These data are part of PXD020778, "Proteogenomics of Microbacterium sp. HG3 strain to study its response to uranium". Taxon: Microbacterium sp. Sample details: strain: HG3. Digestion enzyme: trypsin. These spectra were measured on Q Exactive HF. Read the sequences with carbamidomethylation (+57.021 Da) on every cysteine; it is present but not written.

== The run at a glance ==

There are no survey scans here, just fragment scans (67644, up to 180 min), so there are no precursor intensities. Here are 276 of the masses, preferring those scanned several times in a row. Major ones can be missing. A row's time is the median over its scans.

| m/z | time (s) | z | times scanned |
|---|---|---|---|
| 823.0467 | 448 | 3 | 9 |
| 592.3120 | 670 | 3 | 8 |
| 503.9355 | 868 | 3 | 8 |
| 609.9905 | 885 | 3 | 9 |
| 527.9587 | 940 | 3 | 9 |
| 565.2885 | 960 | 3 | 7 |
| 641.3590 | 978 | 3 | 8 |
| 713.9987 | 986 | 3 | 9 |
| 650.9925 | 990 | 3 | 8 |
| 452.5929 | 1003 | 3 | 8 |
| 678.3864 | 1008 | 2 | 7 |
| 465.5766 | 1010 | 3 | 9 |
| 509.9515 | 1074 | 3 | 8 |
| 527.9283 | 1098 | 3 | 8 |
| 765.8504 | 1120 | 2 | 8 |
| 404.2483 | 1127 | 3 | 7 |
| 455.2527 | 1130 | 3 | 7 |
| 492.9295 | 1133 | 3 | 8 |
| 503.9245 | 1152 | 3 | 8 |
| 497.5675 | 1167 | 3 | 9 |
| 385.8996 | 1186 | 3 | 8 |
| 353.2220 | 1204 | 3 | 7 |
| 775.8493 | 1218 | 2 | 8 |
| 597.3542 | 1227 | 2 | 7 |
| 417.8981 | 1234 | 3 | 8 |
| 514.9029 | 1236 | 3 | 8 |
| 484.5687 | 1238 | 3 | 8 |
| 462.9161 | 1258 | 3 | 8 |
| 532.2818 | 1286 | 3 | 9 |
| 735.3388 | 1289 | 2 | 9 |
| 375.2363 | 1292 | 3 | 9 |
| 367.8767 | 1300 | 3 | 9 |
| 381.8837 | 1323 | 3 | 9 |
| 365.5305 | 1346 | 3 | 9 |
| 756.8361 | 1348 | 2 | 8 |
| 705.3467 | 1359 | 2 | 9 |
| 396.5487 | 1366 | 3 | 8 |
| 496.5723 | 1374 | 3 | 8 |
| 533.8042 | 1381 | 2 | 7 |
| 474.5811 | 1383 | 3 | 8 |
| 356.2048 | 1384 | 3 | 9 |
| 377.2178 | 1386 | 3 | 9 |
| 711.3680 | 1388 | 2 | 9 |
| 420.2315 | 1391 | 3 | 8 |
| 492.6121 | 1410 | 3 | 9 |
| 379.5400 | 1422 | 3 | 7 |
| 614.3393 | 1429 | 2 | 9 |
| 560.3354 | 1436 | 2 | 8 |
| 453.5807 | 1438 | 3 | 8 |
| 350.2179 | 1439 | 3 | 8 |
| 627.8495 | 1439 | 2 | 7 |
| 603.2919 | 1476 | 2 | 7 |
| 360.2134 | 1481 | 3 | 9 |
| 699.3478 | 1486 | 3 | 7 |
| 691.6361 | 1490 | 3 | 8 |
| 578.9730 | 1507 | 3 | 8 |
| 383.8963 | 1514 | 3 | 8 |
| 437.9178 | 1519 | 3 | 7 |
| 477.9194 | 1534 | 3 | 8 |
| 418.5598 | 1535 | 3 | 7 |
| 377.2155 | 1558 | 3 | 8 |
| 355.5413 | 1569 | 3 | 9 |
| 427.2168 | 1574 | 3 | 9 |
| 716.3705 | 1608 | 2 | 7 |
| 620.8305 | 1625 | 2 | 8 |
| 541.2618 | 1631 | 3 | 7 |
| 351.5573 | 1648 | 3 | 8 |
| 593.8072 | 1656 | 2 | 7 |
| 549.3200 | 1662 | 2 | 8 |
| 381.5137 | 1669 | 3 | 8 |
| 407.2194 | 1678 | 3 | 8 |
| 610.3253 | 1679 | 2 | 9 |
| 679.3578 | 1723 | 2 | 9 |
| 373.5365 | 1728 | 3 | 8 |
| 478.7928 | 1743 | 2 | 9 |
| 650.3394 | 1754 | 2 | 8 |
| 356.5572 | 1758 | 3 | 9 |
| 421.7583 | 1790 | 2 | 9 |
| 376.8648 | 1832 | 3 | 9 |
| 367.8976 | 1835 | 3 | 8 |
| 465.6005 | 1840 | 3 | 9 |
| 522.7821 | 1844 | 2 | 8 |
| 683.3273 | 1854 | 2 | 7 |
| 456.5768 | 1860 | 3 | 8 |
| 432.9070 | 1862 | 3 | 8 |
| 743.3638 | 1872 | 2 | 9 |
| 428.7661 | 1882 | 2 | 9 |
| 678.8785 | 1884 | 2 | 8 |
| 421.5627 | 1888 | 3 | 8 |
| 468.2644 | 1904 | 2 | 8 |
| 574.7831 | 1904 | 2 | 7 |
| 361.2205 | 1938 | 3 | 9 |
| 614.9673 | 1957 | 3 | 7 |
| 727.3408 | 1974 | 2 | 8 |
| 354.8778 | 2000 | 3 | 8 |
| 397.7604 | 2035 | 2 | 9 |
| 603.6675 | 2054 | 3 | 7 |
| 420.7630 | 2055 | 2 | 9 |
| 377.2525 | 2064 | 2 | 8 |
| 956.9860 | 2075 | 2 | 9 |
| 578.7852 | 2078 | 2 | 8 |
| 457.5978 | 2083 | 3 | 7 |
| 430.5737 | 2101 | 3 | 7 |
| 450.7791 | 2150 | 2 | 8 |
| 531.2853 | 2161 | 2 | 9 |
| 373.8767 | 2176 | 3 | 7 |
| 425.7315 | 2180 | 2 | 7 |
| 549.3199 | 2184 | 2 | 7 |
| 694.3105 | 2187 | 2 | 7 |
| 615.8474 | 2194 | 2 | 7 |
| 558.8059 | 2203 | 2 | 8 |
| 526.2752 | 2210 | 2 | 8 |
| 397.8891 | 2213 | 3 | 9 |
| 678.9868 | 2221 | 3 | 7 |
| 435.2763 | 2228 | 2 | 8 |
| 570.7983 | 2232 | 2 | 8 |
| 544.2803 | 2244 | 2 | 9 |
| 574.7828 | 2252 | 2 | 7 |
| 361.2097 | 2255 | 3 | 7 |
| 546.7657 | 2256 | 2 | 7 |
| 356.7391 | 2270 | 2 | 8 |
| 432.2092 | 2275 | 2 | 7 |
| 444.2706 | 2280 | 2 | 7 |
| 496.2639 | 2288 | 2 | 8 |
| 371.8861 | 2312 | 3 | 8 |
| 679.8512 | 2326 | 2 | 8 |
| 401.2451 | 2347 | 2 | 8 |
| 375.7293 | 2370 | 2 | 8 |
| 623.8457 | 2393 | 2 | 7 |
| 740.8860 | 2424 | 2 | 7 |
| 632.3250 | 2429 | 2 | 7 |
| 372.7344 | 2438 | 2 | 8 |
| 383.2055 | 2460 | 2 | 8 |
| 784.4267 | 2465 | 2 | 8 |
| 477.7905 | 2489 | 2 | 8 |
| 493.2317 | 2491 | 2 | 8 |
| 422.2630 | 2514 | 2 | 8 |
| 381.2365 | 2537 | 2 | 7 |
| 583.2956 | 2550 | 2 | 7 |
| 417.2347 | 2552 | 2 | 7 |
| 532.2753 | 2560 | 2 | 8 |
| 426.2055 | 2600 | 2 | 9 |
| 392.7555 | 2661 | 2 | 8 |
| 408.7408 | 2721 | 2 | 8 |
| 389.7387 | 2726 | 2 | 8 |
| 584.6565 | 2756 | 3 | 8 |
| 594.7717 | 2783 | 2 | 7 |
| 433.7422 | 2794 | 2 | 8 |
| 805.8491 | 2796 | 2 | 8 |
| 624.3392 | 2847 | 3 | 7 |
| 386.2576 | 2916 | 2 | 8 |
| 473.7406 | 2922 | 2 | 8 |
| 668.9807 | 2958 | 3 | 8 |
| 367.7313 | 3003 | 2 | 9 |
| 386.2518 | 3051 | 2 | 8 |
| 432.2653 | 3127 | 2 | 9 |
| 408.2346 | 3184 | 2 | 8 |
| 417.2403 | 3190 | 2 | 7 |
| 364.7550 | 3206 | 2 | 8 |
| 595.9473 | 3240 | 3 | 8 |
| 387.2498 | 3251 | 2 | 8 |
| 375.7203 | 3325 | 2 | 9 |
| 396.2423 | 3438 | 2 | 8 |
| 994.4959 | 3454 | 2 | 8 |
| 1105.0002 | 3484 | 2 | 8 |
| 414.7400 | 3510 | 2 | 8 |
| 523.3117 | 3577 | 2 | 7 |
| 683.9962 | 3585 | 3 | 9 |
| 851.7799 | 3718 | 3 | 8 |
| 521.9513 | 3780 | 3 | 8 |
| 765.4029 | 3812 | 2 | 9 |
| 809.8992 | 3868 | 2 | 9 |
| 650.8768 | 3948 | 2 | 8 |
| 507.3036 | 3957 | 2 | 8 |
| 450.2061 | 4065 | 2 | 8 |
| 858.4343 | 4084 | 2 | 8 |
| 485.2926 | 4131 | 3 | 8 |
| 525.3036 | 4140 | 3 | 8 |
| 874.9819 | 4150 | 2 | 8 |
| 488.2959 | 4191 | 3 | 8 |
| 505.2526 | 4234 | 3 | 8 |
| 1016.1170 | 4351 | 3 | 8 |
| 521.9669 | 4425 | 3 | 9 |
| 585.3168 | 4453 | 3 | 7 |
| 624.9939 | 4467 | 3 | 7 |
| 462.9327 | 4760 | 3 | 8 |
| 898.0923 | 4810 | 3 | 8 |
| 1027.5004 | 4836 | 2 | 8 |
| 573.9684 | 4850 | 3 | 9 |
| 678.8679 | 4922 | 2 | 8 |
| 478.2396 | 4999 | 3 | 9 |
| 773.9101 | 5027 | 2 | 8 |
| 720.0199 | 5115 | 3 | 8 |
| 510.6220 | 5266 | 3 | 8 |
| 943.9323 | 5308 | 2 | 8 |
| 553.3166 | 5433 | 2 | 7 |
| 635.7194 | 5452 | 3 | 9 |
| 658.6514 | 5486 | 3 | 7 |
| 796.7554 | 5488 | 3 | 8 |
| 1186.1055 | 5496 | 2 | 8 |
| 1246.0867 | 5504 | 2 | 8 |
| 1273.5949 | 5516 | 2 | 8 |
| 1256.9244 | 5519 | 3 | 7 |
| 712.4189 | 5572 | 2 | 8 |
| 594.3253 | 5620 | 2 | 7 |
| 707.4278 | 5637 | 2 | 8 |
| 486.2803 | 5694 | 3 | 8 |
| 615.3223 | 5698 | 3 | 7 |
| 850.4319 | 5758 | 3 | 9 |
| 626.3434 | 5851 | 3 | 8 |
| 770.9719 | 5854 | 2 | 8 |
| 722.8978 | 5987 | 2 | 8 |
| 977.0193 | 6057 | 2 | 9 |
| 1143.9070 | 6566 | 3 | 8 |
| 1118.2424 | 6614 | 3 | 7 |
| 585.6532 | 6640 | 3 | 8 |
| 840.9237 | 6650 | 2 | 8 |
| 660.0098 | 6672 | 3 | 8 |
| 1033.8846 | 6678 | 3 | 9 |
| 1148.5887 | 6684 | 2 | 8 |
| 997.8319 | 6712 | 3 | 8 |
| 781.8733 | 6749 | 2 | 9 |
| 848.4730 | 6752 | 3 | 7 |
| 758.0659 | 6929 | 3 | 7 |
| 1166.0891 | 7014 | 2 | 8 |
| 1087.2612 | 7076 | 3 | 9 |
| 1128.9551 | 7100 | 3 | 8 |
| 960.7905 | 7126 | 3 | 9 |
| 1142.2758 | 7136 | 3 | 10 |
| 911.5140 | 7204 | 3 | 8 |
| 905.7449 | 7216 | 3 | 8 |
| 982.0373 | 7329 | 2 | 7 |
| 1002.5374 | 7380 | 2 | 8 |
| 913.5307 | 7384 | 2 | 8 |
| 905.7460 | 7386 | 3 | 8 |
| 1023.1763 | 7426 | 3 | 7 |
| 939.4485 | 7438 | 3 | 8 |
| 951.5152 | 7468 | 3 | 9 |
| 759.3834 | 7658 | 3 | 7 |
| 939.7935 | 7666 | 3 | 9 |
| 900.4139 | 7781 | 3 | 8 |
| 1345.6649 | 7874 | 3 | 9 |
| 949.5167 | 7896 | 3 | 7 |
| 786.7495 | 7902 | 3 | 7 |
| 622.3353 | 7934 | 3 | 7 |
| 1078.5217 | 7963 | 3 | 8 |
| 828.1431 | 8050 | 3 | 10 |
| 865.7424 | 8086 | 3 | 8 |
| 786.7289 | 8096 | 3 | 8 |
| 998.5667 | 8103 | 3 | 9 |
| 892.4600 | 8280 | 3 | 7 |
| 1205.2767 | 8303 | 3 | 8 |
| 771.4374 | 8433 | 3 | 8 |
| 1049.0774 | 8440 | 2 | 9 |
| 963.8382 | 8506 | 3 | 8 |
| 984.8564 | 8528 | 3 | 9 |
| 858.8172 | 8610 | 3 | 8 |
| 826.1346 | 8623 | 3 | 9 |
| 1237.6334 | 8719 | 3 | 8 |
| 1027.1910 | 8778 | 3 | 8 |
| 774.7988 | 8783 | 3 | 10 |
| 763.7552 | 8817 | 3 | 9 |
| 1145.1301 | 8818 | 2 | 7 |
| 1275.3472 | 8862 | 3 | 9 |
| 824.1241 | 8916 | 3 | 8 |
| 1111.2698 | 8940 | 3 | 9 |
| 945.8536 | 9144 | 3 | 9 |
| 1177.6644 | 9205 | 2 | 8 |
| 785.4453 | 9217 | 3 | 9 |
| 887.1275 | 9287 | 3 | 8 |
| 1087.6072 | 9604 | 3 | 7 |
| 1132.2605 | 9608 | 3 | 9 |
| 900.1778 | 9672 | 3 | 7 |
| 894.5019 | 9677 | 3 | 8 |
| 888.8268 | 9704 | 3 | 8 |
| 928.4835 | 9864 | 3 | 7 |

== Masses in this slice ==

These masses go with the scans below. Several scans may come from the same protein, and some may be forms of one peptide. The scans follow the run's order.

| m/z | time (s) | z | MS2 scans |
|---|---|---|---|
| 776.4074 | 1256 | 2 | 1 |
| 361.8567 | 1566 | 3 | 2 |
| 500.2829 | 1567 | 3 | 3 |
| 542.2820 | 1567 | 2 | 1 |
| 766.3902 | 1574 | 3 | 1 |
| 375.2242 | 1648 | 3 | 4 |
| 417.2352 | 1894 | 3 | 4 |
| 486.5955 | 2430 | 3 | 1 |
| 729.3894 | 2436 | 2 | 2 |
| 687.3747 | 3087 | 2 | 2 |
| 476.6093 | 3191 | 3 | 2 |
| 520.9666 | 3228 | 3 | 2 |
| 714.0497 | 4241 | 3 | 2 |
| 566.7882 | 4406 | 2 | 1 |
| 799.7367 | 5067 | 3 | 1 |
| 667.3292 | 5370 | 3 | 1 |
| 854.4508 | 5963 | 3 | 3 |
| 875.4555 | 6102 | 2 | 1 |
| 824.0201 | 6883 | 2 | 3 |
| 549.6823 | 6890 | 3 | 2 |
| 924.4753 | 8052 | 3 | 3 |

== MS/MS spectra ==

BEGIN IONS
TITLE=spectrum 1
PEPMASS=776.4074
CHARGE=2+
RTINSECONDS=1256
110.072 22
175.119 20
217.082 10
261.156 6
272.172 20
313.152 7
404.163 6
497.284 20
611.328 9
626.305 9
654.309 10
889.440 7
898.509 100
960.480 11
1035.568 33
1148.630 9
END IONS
Identified fragments: y1 +R (175.12), y8 (898.51), y9 +H (1035.57), b4 (404.16), b6 +IH (654.31), a6 (626.31), immonium H (110.07)
Hits: {"ATACIHPNQVATIR": "90%"}

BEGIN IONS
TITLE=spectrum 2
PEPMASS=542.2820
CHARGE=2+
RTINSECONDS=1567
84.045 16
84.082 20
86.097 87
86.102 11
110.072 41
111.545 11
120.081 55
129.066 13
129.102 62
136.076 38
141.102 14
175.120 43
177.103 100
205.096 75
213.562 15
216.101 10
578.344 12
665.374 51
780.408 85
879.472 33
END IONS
Identified fragments: y1 +R (175.12), y5 (578.34), y6 +S (665.37), y7 +D (780.41), y8 +V (879.47), b2 +GF (205.10), a2 (177.10), immonium K-NH3 (84.08), immonium F (120.08)
Hits: {"GFVDSGFAKR": "99%"}

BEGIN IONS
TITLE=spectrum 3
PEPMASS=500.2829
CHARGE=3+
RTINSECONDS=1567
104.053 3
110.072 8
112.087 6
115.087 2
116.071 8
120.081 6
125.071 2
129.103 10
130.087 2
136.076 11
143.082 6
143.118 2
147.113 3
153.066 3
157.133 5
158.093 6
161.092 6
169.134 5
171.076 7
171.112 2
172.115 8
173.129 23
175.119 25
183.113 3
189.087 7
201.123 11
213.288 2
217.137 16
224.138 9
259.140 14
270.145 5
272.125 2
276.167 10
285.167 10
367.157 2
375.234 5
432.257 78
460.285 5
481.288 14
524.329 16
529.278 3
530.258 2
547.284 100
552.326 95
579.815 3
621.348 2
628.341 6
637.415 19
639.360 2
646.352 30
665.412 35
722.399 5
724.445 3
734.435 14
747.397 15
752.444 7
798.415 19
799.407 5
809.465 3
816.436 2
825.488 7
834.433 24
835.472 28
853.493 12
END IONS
Identified fragments: y1 +R (175.12), y2 +T (276.17), y3 +V (375.23), y4 +G (432.26), y5 +D (547.28), y6 +V (646.35), y7 +T (747.40), y8 +S (834.43), b3 +AGR (285.17), b5 +PV (481.29), b6 +A (552.33), b7 +I (665.41), b8 +S (752.44), b9 +T (853.49), y1-NH3 (158.09), y2-NH3 (259.14), y5-H2O (529.28), y5-NH3 (530.26), y6-H2O (628.34), b8-H2O (734.44), b9-H2O (835.47), a6 (524.33), a7 (637.42), a8 (724.45), int VA-CO (143.12), int ST-CO (161.09), int ST-H2O (171.08), int VA (171.11), int IS-CO (173.13), int IS-H2O (183.11), int ST (189.09), int IS (201.12), int VDG (272.13), immonium R-NH3 (112.09)
Hits: {"AGRPVAISTVDGVTR": "99%"}

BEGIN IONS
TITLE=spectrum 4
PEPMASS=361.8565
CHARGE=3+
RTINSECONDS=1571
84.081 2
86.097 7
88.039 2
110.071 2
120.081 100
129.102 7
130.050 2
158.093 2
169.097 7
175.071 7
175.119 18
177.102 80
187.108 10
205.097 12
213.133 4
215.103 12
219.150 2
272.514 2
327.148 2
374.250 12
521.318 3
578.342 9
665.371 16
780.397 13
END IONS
The same neutral mass as scan 2, at another charge and at about the same time. Recurring here: that scan's b2, y1, y5, y6 and y7.
Identified fragments: y1 +R (175.12), y3 +AK (374.25), y4 +F (521.32), y5 +G (578.34), y6 +S (665.37), y7 +D (780.40), b2 +GF (205.10), y1-NH3 (158.09), a2 (177.10), int VD-CO (187.11), int VD (215.10), immonium K-NH3 (84.08), immonium D (88.04), immonium F (120.08)
Hits: {"GFVDSGFAKR": "99%"}

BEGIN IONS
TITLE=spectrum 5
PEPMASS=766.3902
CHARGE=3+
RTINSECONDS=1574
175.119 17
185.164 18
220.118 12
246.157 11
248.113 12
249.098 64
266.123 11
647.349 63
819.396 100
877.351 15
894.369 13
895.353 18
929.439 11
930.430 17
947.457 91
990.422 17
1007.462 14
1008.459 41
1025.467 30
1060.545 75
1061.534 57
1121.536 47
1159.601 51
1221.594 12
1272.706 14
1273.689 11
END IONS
Identified fragments: y1 +R (175.12), y2 +A (246.16), y6 (647.35), y8 +GD (819.40), y9 +Q (947.46), y10 +L (1060.55), y11 +V (1159.60), b2 +QH (266.12), b10 (1025.47), y9-H2O (929.44), y9-NH3 (930.43), b2-H2O (248.11), b2-NH3 (249.10), b9-H2O (894.37), b9-NH3 (895.35), b10-H2O (1007.46)
Hits: {"QHGGETNTSLIVLQGDGSEKAR": "90%"}

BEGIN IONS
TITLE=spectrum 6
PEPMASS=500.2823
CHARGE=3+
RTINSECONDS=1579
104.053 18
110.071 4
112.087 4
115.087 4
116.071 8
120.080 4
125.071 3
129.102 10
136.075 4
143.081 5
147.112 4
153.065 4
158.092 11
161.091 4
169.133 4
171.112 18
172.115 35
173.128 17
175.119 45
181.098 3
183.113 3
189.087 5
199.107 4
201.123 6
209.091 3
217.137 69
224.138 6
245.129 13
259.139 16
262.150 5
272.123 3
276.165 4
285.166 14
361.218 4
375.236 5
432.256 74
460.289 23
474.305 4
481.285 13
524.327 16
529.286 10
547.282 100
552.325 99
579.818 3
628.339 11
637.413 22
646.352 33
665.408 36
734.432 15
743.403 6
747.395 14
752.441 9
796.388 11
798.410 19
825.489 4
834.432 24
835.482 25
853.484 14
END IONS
The same precursor as scan 3 and at about the same time. Shared peaks include scan 3's y1, y2, y3, y4, y5, y6, y7 and y8.
Identified fragments: y1 +R (175.12), y2 +T (276.17), y3 +V (375.24), y4 +G (432.26), y5 +D (547.28), y6 +V (646.35), y7 +T (747.40), y8 +S (834.43), b3 +AGR (285.17), b5 +PV (481.29), b6 +A (552.33), b7 +I (665.41), b8 +S (752.44), b9 +T (853.48), y1-NH3 (158.09), y2-NH3 (259.14), y6-H2O (628.34), b8-H2O (734.43), b9-H2O (835.48), a6 (524.33), a7 (637.41), a9 (825.49), int ST-CO (161.09), int VA (171.11), int IS-CO (173.13), int IS-H2O (183.11), int ST (189.09), int IS (201.12), int VDG (272.12), immonium R-NH3 (112.09)
Hits: {"AGRPVAISTVDGVTR": "99%"}

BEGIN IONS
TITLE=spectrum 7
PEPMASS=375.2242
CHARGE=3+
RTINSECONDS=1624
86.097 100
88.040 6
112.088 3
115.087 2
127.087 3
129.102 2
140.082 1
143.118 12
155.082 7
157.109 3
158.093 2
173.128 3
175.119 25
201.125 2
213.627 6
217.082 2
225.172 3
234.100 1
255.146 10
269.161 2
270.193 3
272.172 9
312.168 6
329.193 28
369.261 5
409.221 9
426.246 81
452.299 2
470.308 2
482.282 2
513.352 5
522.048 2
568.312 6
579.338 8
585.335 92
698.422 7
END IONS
Identified fragments: y1 +R (175.12), y2 +P (272.17), y3 +G (329.19), y4 +P (426.25), y4(2+) (213.63), b2 +RL (270.19), b3 +V (369.26), b4 +T (470.31), b5 +D (585.34), b6 +L (698.42), y1-H2O (157.11), y1-NH3 (158.09), y2-NH3 (255.15), y3-NH3 (312.17), y4-NH3 (409.22), b2-NH3(2+) (127.09), b4-H2O (452.30), b5-NH3 (568.31), int PG (155.08), int VT-CO (173.13), int VT (201.13), int TD (217.08), immonium L/I (86.10), immonium D (88.04), immonium R-NH3 (112.09)
Hits: {"RLVTDLPGPR": "99%"}

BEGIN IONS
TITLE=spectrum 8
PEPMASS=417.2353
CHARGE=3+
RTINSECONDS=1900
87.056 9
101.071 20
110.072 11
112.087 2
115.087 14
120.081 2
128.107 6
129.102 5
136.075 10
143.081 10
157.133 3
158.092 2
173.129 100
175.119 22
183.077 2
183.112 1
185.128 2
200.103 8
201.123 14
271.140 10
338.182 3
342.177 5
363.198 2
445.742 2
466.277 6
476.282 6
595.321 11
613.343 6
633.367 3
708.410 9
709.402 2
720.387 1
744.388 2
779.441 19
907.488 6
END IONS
Identified fragments: y1 +R (175.12), y2 +Y (338.18), y3 +K (466.28), y4 +E (595.32), y5 +I (708.41), y6 +A (779.44), b2 +SL (201.12), y1-NH3 (158.09), y7-NH3(2+) (445.74), b2-H2O (183.11), a2 (173.13), int AA-CO (115.09), int AA (143.08), int LA-CO (157.13), int LA (185.13), int AQ (200.10), int AAQ (271.14), int AAQA (342.18), immonium Q (101.07), immonium R-NH3 (112.09), immonium Y (136.08)
Hits: {"SLAAQAIEKYR": "99%"}

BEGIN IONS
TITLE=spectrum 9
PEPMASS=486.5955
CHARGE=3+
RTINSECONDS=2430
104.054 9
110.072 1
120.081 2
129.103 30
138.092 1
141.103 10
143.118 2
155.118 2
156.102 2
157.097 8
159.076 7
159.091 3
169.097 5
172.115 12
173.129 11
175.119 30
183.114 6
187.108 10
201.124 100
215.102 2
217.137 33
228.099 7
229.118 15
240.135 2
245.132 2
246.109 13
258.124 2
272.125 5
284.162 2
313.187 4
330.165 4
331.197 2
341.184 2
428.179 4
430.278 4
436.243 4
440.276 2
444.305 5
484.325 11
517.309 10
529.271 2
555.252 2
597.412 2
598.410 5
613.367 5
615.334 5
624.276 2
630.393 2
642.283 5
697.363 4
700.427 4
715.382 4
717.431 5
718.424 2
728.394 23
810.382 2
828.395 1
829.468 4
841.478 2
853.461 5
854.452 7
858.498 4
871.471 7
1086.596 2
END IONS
Identified fragments: y1 +R (175.12), y4 +ALA (430.28), y5 +S (517.31), y6 +L (630.39), y7 +S (717.43), b5 (555.25), b6 +S (642.28), b8 +VS (828.40), y6-NH3 (613.37), b6-H2O (624.28), b8-H2O (810.38)
Hits: {"ARPDDSVSLSALAR": "90%"}
Source protein: Bifunctional [glutamine synthetase] adenylyltransferase/[glutamine synthetase]-adenylyl-L-tyrosine phosphorylase (F6W70_08990, A0AAD4A0E2, Microbacterium maritypicum)
Likely interfering peptide: GVDVGSIEFIHKR, charge 3, m/z 486.27; its peaks: b2 (157.10), b3 (272.13), y3 (440.28), y5 (700.43), y6 (829.47)

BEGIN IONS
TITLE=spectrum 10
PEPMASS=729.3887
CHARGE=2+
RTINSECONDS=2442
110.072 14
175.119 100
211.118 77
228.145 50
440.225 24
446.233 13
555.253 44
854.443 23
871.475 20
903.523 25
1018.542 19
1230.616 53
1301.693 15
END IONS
Identified fragments: y1 +R (175.12), y9 (903.52), y10 +D (1018.54), b2 +AR (228.15), b4 +PD (440.23), b5 +D (555.25), b2-NH3 (211.12)
Hits: {"ARPDDSVSLSALAR": "90%"}
Source protein: Bifunctional [glutamine synthetase] adenylyltransferase/[glutamine synthetase]-adenylyl-L-tyrosine phosphorylase (F6W70_08990, A0AAD4A0E2, Microbacterium maritypicum)

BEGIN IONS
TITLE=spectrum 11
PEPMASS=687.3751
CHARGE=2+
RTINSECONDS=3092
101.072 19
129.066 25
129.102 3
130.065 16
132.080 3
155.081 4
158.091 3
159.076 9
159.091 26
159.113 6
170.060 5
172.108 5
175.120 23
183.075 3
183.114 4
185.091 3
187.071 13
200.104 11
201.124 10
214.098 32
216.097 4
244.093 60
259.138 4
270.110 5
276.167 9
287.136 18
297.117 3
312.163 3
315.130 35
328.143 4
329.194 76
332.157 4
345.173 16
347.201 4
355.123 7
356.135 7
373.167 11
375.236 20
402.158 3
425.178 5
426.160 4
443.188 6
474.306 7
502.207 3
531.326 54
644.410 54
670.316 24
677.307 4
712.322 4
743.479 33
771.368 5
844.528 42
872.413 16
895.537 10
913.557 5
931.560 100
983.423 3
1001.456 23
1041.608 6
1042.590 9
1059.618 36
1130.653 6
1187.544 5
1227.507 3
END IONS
Identified fragments: y1 +R (175.12), y2 +T (276.17), y3 +V (375.24), y4 +V (474.31), y5 +G (531.33), y6 +I (644.41), y7 +V (743.48), y8 +T (844.53), y9 +S (931.56), y10 +Q (1059.62), y11 +A (1130.65), b2 +GA (129.07), b3 +D (244.09), b4 +A (315.13), b5 +Q (443.19), y1-NH3 (158.09), y2-NH3 (259.14), y9-H2O (913.56), y10-H2O (1041.61), y10-NH3 (1042.59), b4-H2O (297.12), b5-H2O (425.18), b5-NH3 (426.16), b8-H2O (712.32), a2 (101.07), a3 (216.10), a4 (287.14), int AD-CO (159.08), int AQ-CO (172.11), int TV-H2O (183.11), int AD (187.07), int AQ (200.10), int TV (201.12)
Hits: {"GADAQSTVIGVVTR": "99%"}

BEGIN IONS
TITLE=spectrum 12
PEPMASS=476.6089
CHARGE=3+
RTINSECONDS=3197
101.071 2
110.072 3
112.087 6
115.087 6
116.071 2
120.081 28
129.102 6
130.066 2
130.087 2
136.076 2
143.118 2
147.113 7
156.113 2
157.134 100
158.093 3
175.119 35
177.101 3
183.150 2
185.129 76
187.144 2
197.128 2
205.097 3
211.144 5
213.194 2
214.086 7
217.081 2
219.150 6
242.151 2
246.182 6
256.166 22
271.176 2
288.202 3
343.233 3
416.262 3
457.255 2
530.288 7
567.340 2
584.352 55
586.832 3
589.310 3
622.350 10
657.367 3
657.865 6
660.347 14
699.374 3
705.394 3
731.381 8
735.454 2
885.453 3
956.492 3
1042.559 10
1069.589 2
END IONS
Identified fragments: y1 +R (175.12), y2 +L (288.20), y4 +GA (416.26), y6 +PA (584.35), y7 +D (699.37), y10(2+) +GFR (530.29), y11(2+) +I (586.83), y12(2+) +A (622.35), y13(2+) +A (657.87), b2 +LA (185.13), b3 +A (256.17), b11 (1069.59), y1-NH3 (158.09), y2-NH3 (271.18), a2 (157.13), int GF-CO (177.10), int GF (205.10), int AIG (242.15), immonium R-NH3 (112.09), immonium F (120.08)
Hits: {"LAAIGFRDPAGALR": "99%"}
Source protein: Bifunctional [glutamine synthetase] adenylyltransferase/[glutamine synthetase]-adenylyl-L-tyrosine phosphorylase (F6W70_08990, A0AAD4A0E2, Microbacterium maritypicum)

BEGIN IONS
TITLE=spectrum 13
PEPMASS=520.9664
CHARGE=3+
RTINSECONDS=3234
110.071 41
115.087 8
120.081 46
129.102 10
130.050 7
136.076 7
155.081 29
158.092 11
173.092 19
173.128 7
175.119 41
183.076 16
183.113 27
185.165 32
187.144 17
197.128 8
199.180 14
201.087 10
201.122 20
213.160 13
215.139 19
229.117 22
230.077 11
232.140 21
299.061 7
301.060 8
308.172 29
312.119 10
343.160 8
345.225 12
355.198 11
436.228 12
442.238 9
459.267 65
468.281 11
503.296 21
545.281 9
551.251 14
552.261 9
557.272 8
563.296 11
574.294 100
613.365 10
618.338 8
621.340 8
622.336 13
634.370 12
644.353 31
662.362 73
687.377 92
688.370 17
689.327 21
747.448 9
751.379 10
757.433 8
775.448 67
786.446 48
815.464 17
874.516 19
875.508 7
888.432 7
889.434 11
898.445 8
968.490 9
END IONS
Identified fragments: y1 +R (175.12), y2 +G (232.14), y3 +I (345.23), y4 +N (459.27), y5 +D (574.29), y6 +L (687.38), y7 +V (786.45), b3 +LGH (308.17), b6 +PGT (563.30), b7 +V (662.36), b8 +I (775.45), b9 +V (874.52), y1-NH3 (158.09), y4-NH3 (442.24), y5-NH3 (557.27), b6-H2O (545.28), b7-H2O (644.35), b8-H2O (757.43), a7 (634.37), a8 (747.45), int PG (155.08), int TV-CO (173.13), int TV-H2O (183.11), int VI-CO (185.17), int TV (201.12), int VI (213.16), int LD (229.12), int DN (230.08), int LDN (343.16), int PGTV (355.20), int PGTVI (468.28), immonium H (110.07)
Hits: {"LGHPGTVIVLDNIGR": "99%"}

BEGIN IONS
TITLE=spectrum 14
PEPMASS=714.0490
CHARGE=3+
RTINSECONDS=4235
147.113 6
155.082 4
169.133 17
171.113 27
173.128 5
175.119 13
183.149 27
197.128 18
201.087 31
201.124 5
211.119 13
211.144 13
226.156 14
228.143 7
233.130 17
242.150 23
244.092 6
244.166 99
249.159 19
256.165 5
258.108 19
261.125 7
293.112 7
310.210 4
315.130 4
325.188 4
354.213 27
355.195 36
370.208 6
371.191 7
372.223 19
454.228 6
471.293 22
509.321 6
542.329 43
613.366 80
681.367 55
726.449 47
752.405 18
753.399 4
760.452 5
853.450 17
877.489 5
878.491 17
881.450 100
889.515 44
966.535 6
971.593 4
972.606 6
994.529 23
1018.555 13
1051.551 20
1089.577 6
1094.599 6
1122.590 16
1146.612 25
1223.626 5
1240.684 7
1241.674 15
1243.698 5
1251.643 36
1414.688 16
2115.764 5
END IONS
Identified fragments: y1 +K (147.11), y2 +P (244.17), y3 +Q (372.22), y4 +V (471.29), y5 +A (542.33), y6 +A (613.37), y7 +I (726.45), y8 +Y (889.52), y9 +E (1018.56), y11 +GA (1146.61), b2 +AR (228.14), b5 +PLA (509.32), b7 +GD (681.37), b8 +A (752.41), b9 +E (881.45), b10 +L (994.53), b11 +G (1051.55), b12 +A (1122.59), b13 +E (1251.64), b14 +Y (1414.69), y2-H2O (226.16), y3-H2O (354.21), y3-NH3 (355.20), y12-H2O (1241.67), b2-NH3 (211.12), a9 (853.45), a10 (966.54), a12 (1094.60), int LG (171.11), int PL-CO (183.15), int AE (201.09), int PL (211.14), int LAG (242.15), int AGD (244.09), int IAA (256.17), int GAE (258.11), int EY (293.11), int AGDA (315.13), int VQP (325.19), int AAVQ (370.21), int AELG (371.19), int PLAGD (454.23)
Hits: {"ARPLAGDAELGAEYIAAVQPK": "99%"}
Source protein: Bifunctional [glutamine synthetase] adenylyltransferase/[glutamine synthetase]-adenylyl-L-tyrosine phosphorylase (F6W70_08990, A0AAD4A0E2, Microbacterium maritypicum)

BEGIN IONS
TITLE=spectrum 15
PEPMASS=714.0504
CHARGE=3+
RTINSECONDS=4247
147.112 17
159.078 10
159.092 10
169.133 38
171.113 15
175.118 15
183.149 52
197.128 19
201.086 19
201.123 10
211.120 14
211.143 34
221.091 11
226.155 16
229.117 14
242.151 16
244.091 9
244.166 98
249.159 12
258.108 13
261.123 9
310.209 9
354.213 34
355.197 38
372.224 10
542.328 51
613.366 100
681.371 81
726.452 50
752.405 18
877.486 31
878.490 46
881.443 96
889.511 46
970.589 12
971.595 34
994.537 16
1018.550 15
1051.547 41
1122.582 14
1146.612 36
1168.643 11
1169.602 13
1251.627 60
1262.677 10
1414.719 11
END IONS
The same precursor as scan 14 and at about the same time. The peaks in common include that scan's y2, y3, y5, y6, y7, y8, y9 and y11.
Identified fragments: y1 +K (147.11), y2 +P (244.17), y3 +Q (372.22), y5 +AV (542.33), y6 +A (613.37), y7 +I (726.45), y8 +Y (889.51), y9 +E (1018.55), y11 +GA (1146.61), b7 (681.37), b8 +A (752.41), b9 +E (881.44), b10 +L (994.54), b11 +G (1051.55), b12 +A (1122.58), b13 +E (1251.63), y2-H2O (226.16), y3-H2O (354.21), y3-NH3 (355.20), b2-NH3 (211.12), int LG (171.11), int PL-CO (183.15), int AE (201.09), int PL (211.14), int LAG (242.15), int AGD (244.09), int GAE (258.11)
Hits: {"ARPLAGDAELGAEYIAAVQPK": "99%"}
Source protein: Bifunctional [glutamine synthetase] adenylyltransferase/[glutamine synthetase]-adenylyl-L-tyrosine phosphorylase (F6W70_08990, A0AAD4A0E2, Microbacterium maritypicum)

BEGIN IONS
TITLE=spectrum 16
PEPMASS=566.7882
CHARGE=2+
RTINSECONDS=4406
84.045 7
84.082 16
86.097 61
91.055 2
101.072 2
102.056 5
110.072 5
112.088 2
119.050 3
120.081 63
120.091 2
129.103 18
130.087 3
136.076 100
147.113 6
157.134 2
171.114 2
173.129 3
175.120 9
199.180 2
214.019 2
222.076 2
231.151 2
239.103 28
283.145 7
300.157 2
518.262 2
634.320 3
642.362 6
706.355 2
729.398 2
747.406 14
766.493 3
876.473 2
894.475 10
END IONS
Identified fragments: y2 +YG (239.10), b5 (634.32), b6 +L (747.41), b7 +F (894.48), b6-H2O (729.40), b7-H2O (876.47), int FEQL (518.26), immonium E-H2O (84.05), immonium K-NH3 (84.08), immonium L/I (86.10), immonium Q (101.07), immonium E (102.06), immonium F (120.08), immonium Y (136.08)
Hits: {"KTFEQLFYG": "90%"}
Source protein: Bifunctional [glutamine synthetase] adenylyltransferase/[glutamine synthetase]-adenylyl-L-tyrosine phosphorylase (F6W70_08990, A0AAD4A0E2, Microbacterium maritypicum)

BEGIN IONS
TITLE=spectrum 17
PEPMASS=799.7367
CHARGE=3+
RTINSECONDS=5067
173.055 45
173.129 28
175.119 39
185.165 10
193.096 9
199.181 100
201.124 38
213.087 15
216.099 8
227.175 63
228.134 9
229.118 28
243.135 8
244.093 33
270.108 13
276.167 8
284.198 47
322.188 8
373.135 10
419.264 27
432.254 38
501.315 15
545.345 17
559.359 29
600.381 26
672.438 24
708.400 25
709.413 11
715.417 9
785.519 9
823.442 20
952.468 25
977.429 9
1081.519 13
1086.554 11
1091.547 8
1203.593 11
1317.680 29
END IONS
Identified fragments: y1 +R (175.12), y2 +T (276.17), y4 +GV (432.25), y5 +L (545.35), y6 +Y (708.40), y7 +D (823.44), y8 +E (952.47), y9 +E (1081.52), b2 +LL (227.18), b3 +G (284.20), b11 (1203.59), a2 (199.18), int VT-CO (173.13), int VT (201.12), int PD (213.09), int EL (243.14)
Hits: {"LLGYPDRSATELEEDYLGVTR": "99%"}
Source protein: Bifunctional [glutamine synthetase] adenylyltransferase/[glutamine synthetase]-adenylyl-L-tyrosine phosphorylase (F6W70_08990, A0AAD4A0E2, Microbacterium maritypicum)
Likely interfering peptide: GPDEVLLLDEPDNYLDVPTKR, charge 3, m/z 800.08; its peaks: b3 (270.11), y4 (501.32), y5 (600.38), y11 (1317.68)

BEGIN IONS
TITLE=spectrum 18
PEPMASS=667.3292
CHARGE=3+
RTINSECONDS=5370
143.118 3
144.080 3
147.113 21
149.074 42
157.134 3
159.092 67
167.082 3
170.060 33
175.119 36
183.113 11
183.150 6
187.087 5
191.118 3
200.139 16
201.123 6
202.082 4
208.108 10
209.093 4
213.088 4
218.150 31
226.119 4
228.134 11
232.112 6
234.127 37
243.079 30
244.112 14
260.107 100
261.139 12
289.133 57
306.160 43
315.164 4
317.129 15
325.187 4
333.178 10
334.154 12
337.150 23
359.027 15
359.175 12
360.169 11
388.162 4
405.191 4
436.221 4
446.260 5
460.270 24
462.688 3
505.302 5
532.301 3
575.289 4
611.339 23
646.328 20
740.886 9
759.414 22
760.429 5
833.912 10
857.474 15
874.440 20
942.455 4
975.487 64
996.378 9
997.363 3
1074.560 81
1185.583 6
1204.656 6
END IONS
Identified fragments: y1 +R (175.12), y8(2+) (505.30), y10(2+) +PD (611.34), y13(2+) +GSD (740.89), y15(2+) +AD (833.91), b2 +WF (334.15), b3 +A (405.19), y4-NH3 (532.30), y10-NH3 (1204.66), a2 (306.16), immonium W (159.09)
Hits: {"WFADGSDPDYALLAFRR": "90%"}
Source protein: Bifunctional [glutamine synthetase] adenylyltransferase/[glutamine synthetase]-adenylyl-L-tyrosine phosphorylase (F6W70_08990, A0AAD4A0E2, Microbacterium maritypicum)
Likely interfering peptide: MQVTDLADWVR, charge 2, m/z 667.33; its peaks: b2 (260.11), b3 (359.18), y3 (460.27), y5 (646.33), y6 (759.41), y7 (874.44), y8 (975.49), y9 (1074.56)

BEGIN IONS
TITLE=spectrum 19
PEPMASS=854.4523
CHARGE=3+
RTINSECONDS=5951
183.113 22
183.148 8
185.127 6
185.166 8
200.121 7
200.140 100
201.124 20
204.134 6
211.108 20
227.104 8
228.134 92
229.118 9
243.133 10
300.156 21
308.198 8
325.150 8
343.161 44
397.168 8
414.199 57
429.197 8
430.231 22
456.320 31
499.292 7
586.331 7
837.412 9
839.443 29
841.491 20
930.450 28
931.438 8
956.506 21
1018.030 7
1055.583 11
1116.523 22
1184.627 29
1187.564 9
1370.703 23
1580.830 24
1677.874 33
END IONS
Identified fragments: y2 +GK (204.13), y4 +PE (430.23), y5 +R (586.33), y8 +AAL (841.49), y9 +D (956.51), y10 +V (1055.58), y11 +E (1184.63), y12 +W (1370.70), y14 +PL (1580.83), y15(2+) +P (839.44), y18(2+) +EVE (1018.03), b2 +NL (228.13), b3 +D (343.16), b4 +A (414.20), b2-NH3 (211.11), b3-H2O (325.15), b4-NH3 (397.17), a2 (200.14), int AI (185.13), int LD-CO (201.12), int EP (227.10), int LD (229.12), int IE (243.13), int LDA (300.16), int PPL (308.20), int DAIE (429.20)
Hits: {"NLDAIEVEPPLWEVDAALRPEGK": "90%"}
Source protein: Bifunctional [glutamine synthetase] adenylyltransferase/[glutamine synthetase]-adenylyl-L-tyrosine phosphorylase (F6W70_08990, A0AAD4A0E2, Microbacterium maritypicum)

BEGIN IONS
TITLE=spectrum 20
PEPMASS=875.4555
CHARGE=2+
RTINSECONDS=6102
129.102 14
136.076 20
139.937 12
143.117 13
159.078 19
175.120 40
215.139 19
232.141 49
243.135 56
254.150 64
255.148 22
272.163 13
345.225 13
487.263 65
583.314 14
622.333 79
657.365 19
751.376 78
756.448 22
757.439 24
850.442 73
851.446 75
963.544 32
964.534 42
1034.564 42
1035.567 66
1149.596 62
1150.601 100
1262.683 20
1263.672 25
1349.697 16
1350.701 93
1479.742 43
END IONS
Identified fragments: y1 +R (175.12), y2 +G (232.14), y3 +I (345.23), y6 +GGY (622.33), y7 +E (751.38), y8 +V (850.44), y9 +L (963.54), y10 +A (1034.56), y11 +D (1149.60), y12 +L (1262.68), y13 +S (1349.70), b2 +GT (159.08), b3 +L (272.16), b3-H2O (254.15), b6-H2O (583.31), int TL (215.14), int LE (243.14), immonium Y (136.08), y8+i (851.45)
Hits: {"GTLESLDALVEGGYIGR": "99%"}
Source protein: Bifunctional [glutamine synthetase] adenylyltransferase/[glutamine synthetase]-adenylyl-L-tyrosine phosphorylase (F6W70_08990, A0AAD4A0E2, Microbacterium maritypicum)

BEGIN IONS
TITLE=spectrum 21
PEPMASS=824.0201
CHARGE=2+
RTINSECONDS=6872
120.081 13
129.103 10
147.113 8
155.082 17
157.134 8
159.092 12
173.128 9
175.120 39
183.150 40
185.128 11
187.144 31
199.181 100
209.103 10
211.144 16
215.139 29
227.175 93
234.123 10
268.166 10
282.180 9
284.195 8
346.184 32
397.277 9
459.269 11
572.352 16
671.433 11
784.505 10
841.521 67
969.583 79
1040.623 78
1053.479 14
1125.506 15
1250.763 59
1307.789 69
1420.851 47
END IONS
Identified fragments: y1 +R (175.12), y3 +GN (346.18), y4 +L (459.27), y5 +L (572.35), y7 +LV (784.51), y8 +G (841.52), y9 +Q (969.58), y10 +A (1040.62), y12 +PL (1250.76), y13 +G (1307.79), y14 +L (1420.85), b2 +II (227.18), b4 +LG (397.28), a2 (199.18), int GP (155.08), int LA-CO (157.13), int PL-CO (183.15), int LA (185.13), int PL (211.14), int LGP (268.17), int PLA (282.18), int ILG (284.20)
Hits: {"IILGPLAQGLVLLGNR": "99%"}

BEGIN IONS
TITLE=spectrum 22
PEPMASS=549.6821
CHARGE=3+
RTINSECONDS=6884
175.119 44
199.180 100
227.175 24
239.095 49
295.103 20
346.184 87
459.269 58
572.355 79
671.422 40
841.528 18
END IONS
Same neutral mass as scan 21, in a different charge state and at about the same time. Recurring here: scan 21's b2, y1, y3, y4, y5 and y8.
Identified fragments: y1 +R (175.12), y3 +GN (346.18), y4 +L (459.27), y5 +L (572.36), y6 +V (671.42), y8 +GL (841.53), b2 +II (227.18), a2 (199.18)
Hits: {"IILGPLAQGLVLLGNR": "90%"}

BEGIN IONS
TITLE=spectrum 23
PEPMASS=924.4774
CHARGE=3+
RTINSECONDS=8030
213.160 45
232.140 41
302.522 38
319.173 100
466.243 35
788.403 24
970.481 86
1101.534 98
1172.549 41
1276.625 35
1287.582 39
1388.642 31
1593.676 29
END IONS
Identified fragments: y2 +GR (232.14), y3 +S (319.17), y4 +F (466.24), y8 (970.48), y9 +M (1101.53), y10 +A (1172.55), y11 +D (1287.58), y12 +T (1388.64), b2 +VI (213.16)
Hits: {"VIGETAPLLLTAGFTDAMNYNLFSGR": "90%"}
Source protein: Phosphate transport system permease protein PstA (pstA, A0AAD3X5M2, Microbacterium maritypicum)

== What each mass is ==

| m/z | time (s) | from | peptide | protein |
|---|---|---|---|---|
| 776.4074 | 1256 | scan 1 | ATACIHPNQVATIR | - |
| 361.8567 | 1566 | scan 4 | GFVDSGFAKR | - |
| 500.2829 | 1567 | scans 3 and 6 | AGRPVAISTVDGVTR | - |
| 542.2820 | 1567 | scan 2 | GFVDSGFAKR | - |
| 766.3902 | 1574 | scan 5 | QHGGETNTSLIVLQGDGSEKAR | - |
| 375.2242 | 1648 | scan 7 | RLVTDLPGPR | - |
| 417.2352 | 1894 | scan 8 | SLAAQAIEKYR | - |
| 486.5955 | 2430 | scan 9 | ARPDDSVSLSALAR | Bifunctional [glutamine synthetase] adenylyltransferase/[glutamine synthetase]-adenylyl-L-tyrosine phosphorylase (A0AAD4A0E2) |
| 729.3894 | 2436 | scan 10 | ARPDDSVSLSALAR | Bifunctional [glutamine synthetase] adenylyltransferase/[glutamine synthetase]-adenylyl-L-tyrosine phosphorylase (A0AAD4A0E2) |
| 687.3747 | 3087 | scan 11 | GADAQSTVIGVVTR | - |
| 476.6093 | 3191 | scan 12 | LAAIGFRDPAGALR | Bifunctional [glutamine synthetase] adenylyltransferase/[glutamine synthetase]-adenylyl-L-tyrosine phosphorylase (A0AAD4A0E2) |
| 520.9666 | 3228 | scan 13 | LGHPGTVIVLDNIGR | - |
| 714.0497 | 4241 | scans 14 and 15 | ARPLAGDAELGAEYIAAVQPK | Bifunctional [glutamine synthetase] adenylyltransferase/[glutamine synthetase]-adenylyl-L-tyrosine phosphorylase (A0AAD4A0E2) |
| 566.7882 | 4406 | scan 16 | KTFEQLFYG | Bifunctional [glutamine synthetase] adenylyltransferase/[glutamine synthetase]-adenylyl-L-tyrosine phosphorylase (A0AAD4A0E2) |
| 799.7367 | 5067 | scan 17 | LLGYPDRSATELEEDYLGVTR | Bifunctional [glutamine synthetase] adenylyltransferase/[glutamine synthetase]-adenylyl-L-tyrosine phosphorylase (A0AAD4A0E2) |
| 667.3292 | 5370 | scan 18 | WFADGSDPDYALLAFRR | Bifunctional [glutamine synthetase] adenylyltransferase/[glutamine synthetase]-adenylyl-L-tyrosine phosphorylase (A0AAD4A0E2) |
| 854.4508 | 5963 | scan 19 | NLDAIEVEPPLWEVDAALRPEGK | Bifunctional [glutamine synthetase] adenylyltransferase/[glutamine synthetase]-adenylyl-L-tyrosine phosphorylase (A0AAD4A0E2) |
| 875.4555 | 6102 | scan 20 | GTLESLDALVEGGYIGR | Bifunctional [glutamine synthetase] adenylyltransferase/[glutamine synthetase]-adenylyl-L-tyrosine phosphorylase (A0AAD4A0E2) |
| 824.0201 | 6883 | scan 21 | IILGPLAQGLVLLGNR | - |
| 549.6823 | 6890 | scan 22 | IILGPLAQGLVLLGNR | - |
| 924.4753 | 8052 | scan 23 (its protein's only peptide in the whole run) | VIGETAPLLLTAGFTDAMNYNLFSGR | pstA (rests on one peptide) |

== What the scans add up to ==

- Scans 9, 10, 12, 14, 15, 16, 17, 18, 19 and 20: 8 peptides of Bifunctional [glutamine synthetase] adenylyltransferase/[glutamine synthetase]-adenylyl-L-tyrosine phosphorylase (F6W70_08990, A0AAD4A0E2, Microbacterium maritypicum). These scans cover residues 2-15, 262-284, 314-334, 400-416, 516-529, 555-571, 959-979 and 983-991 of its 991 residues.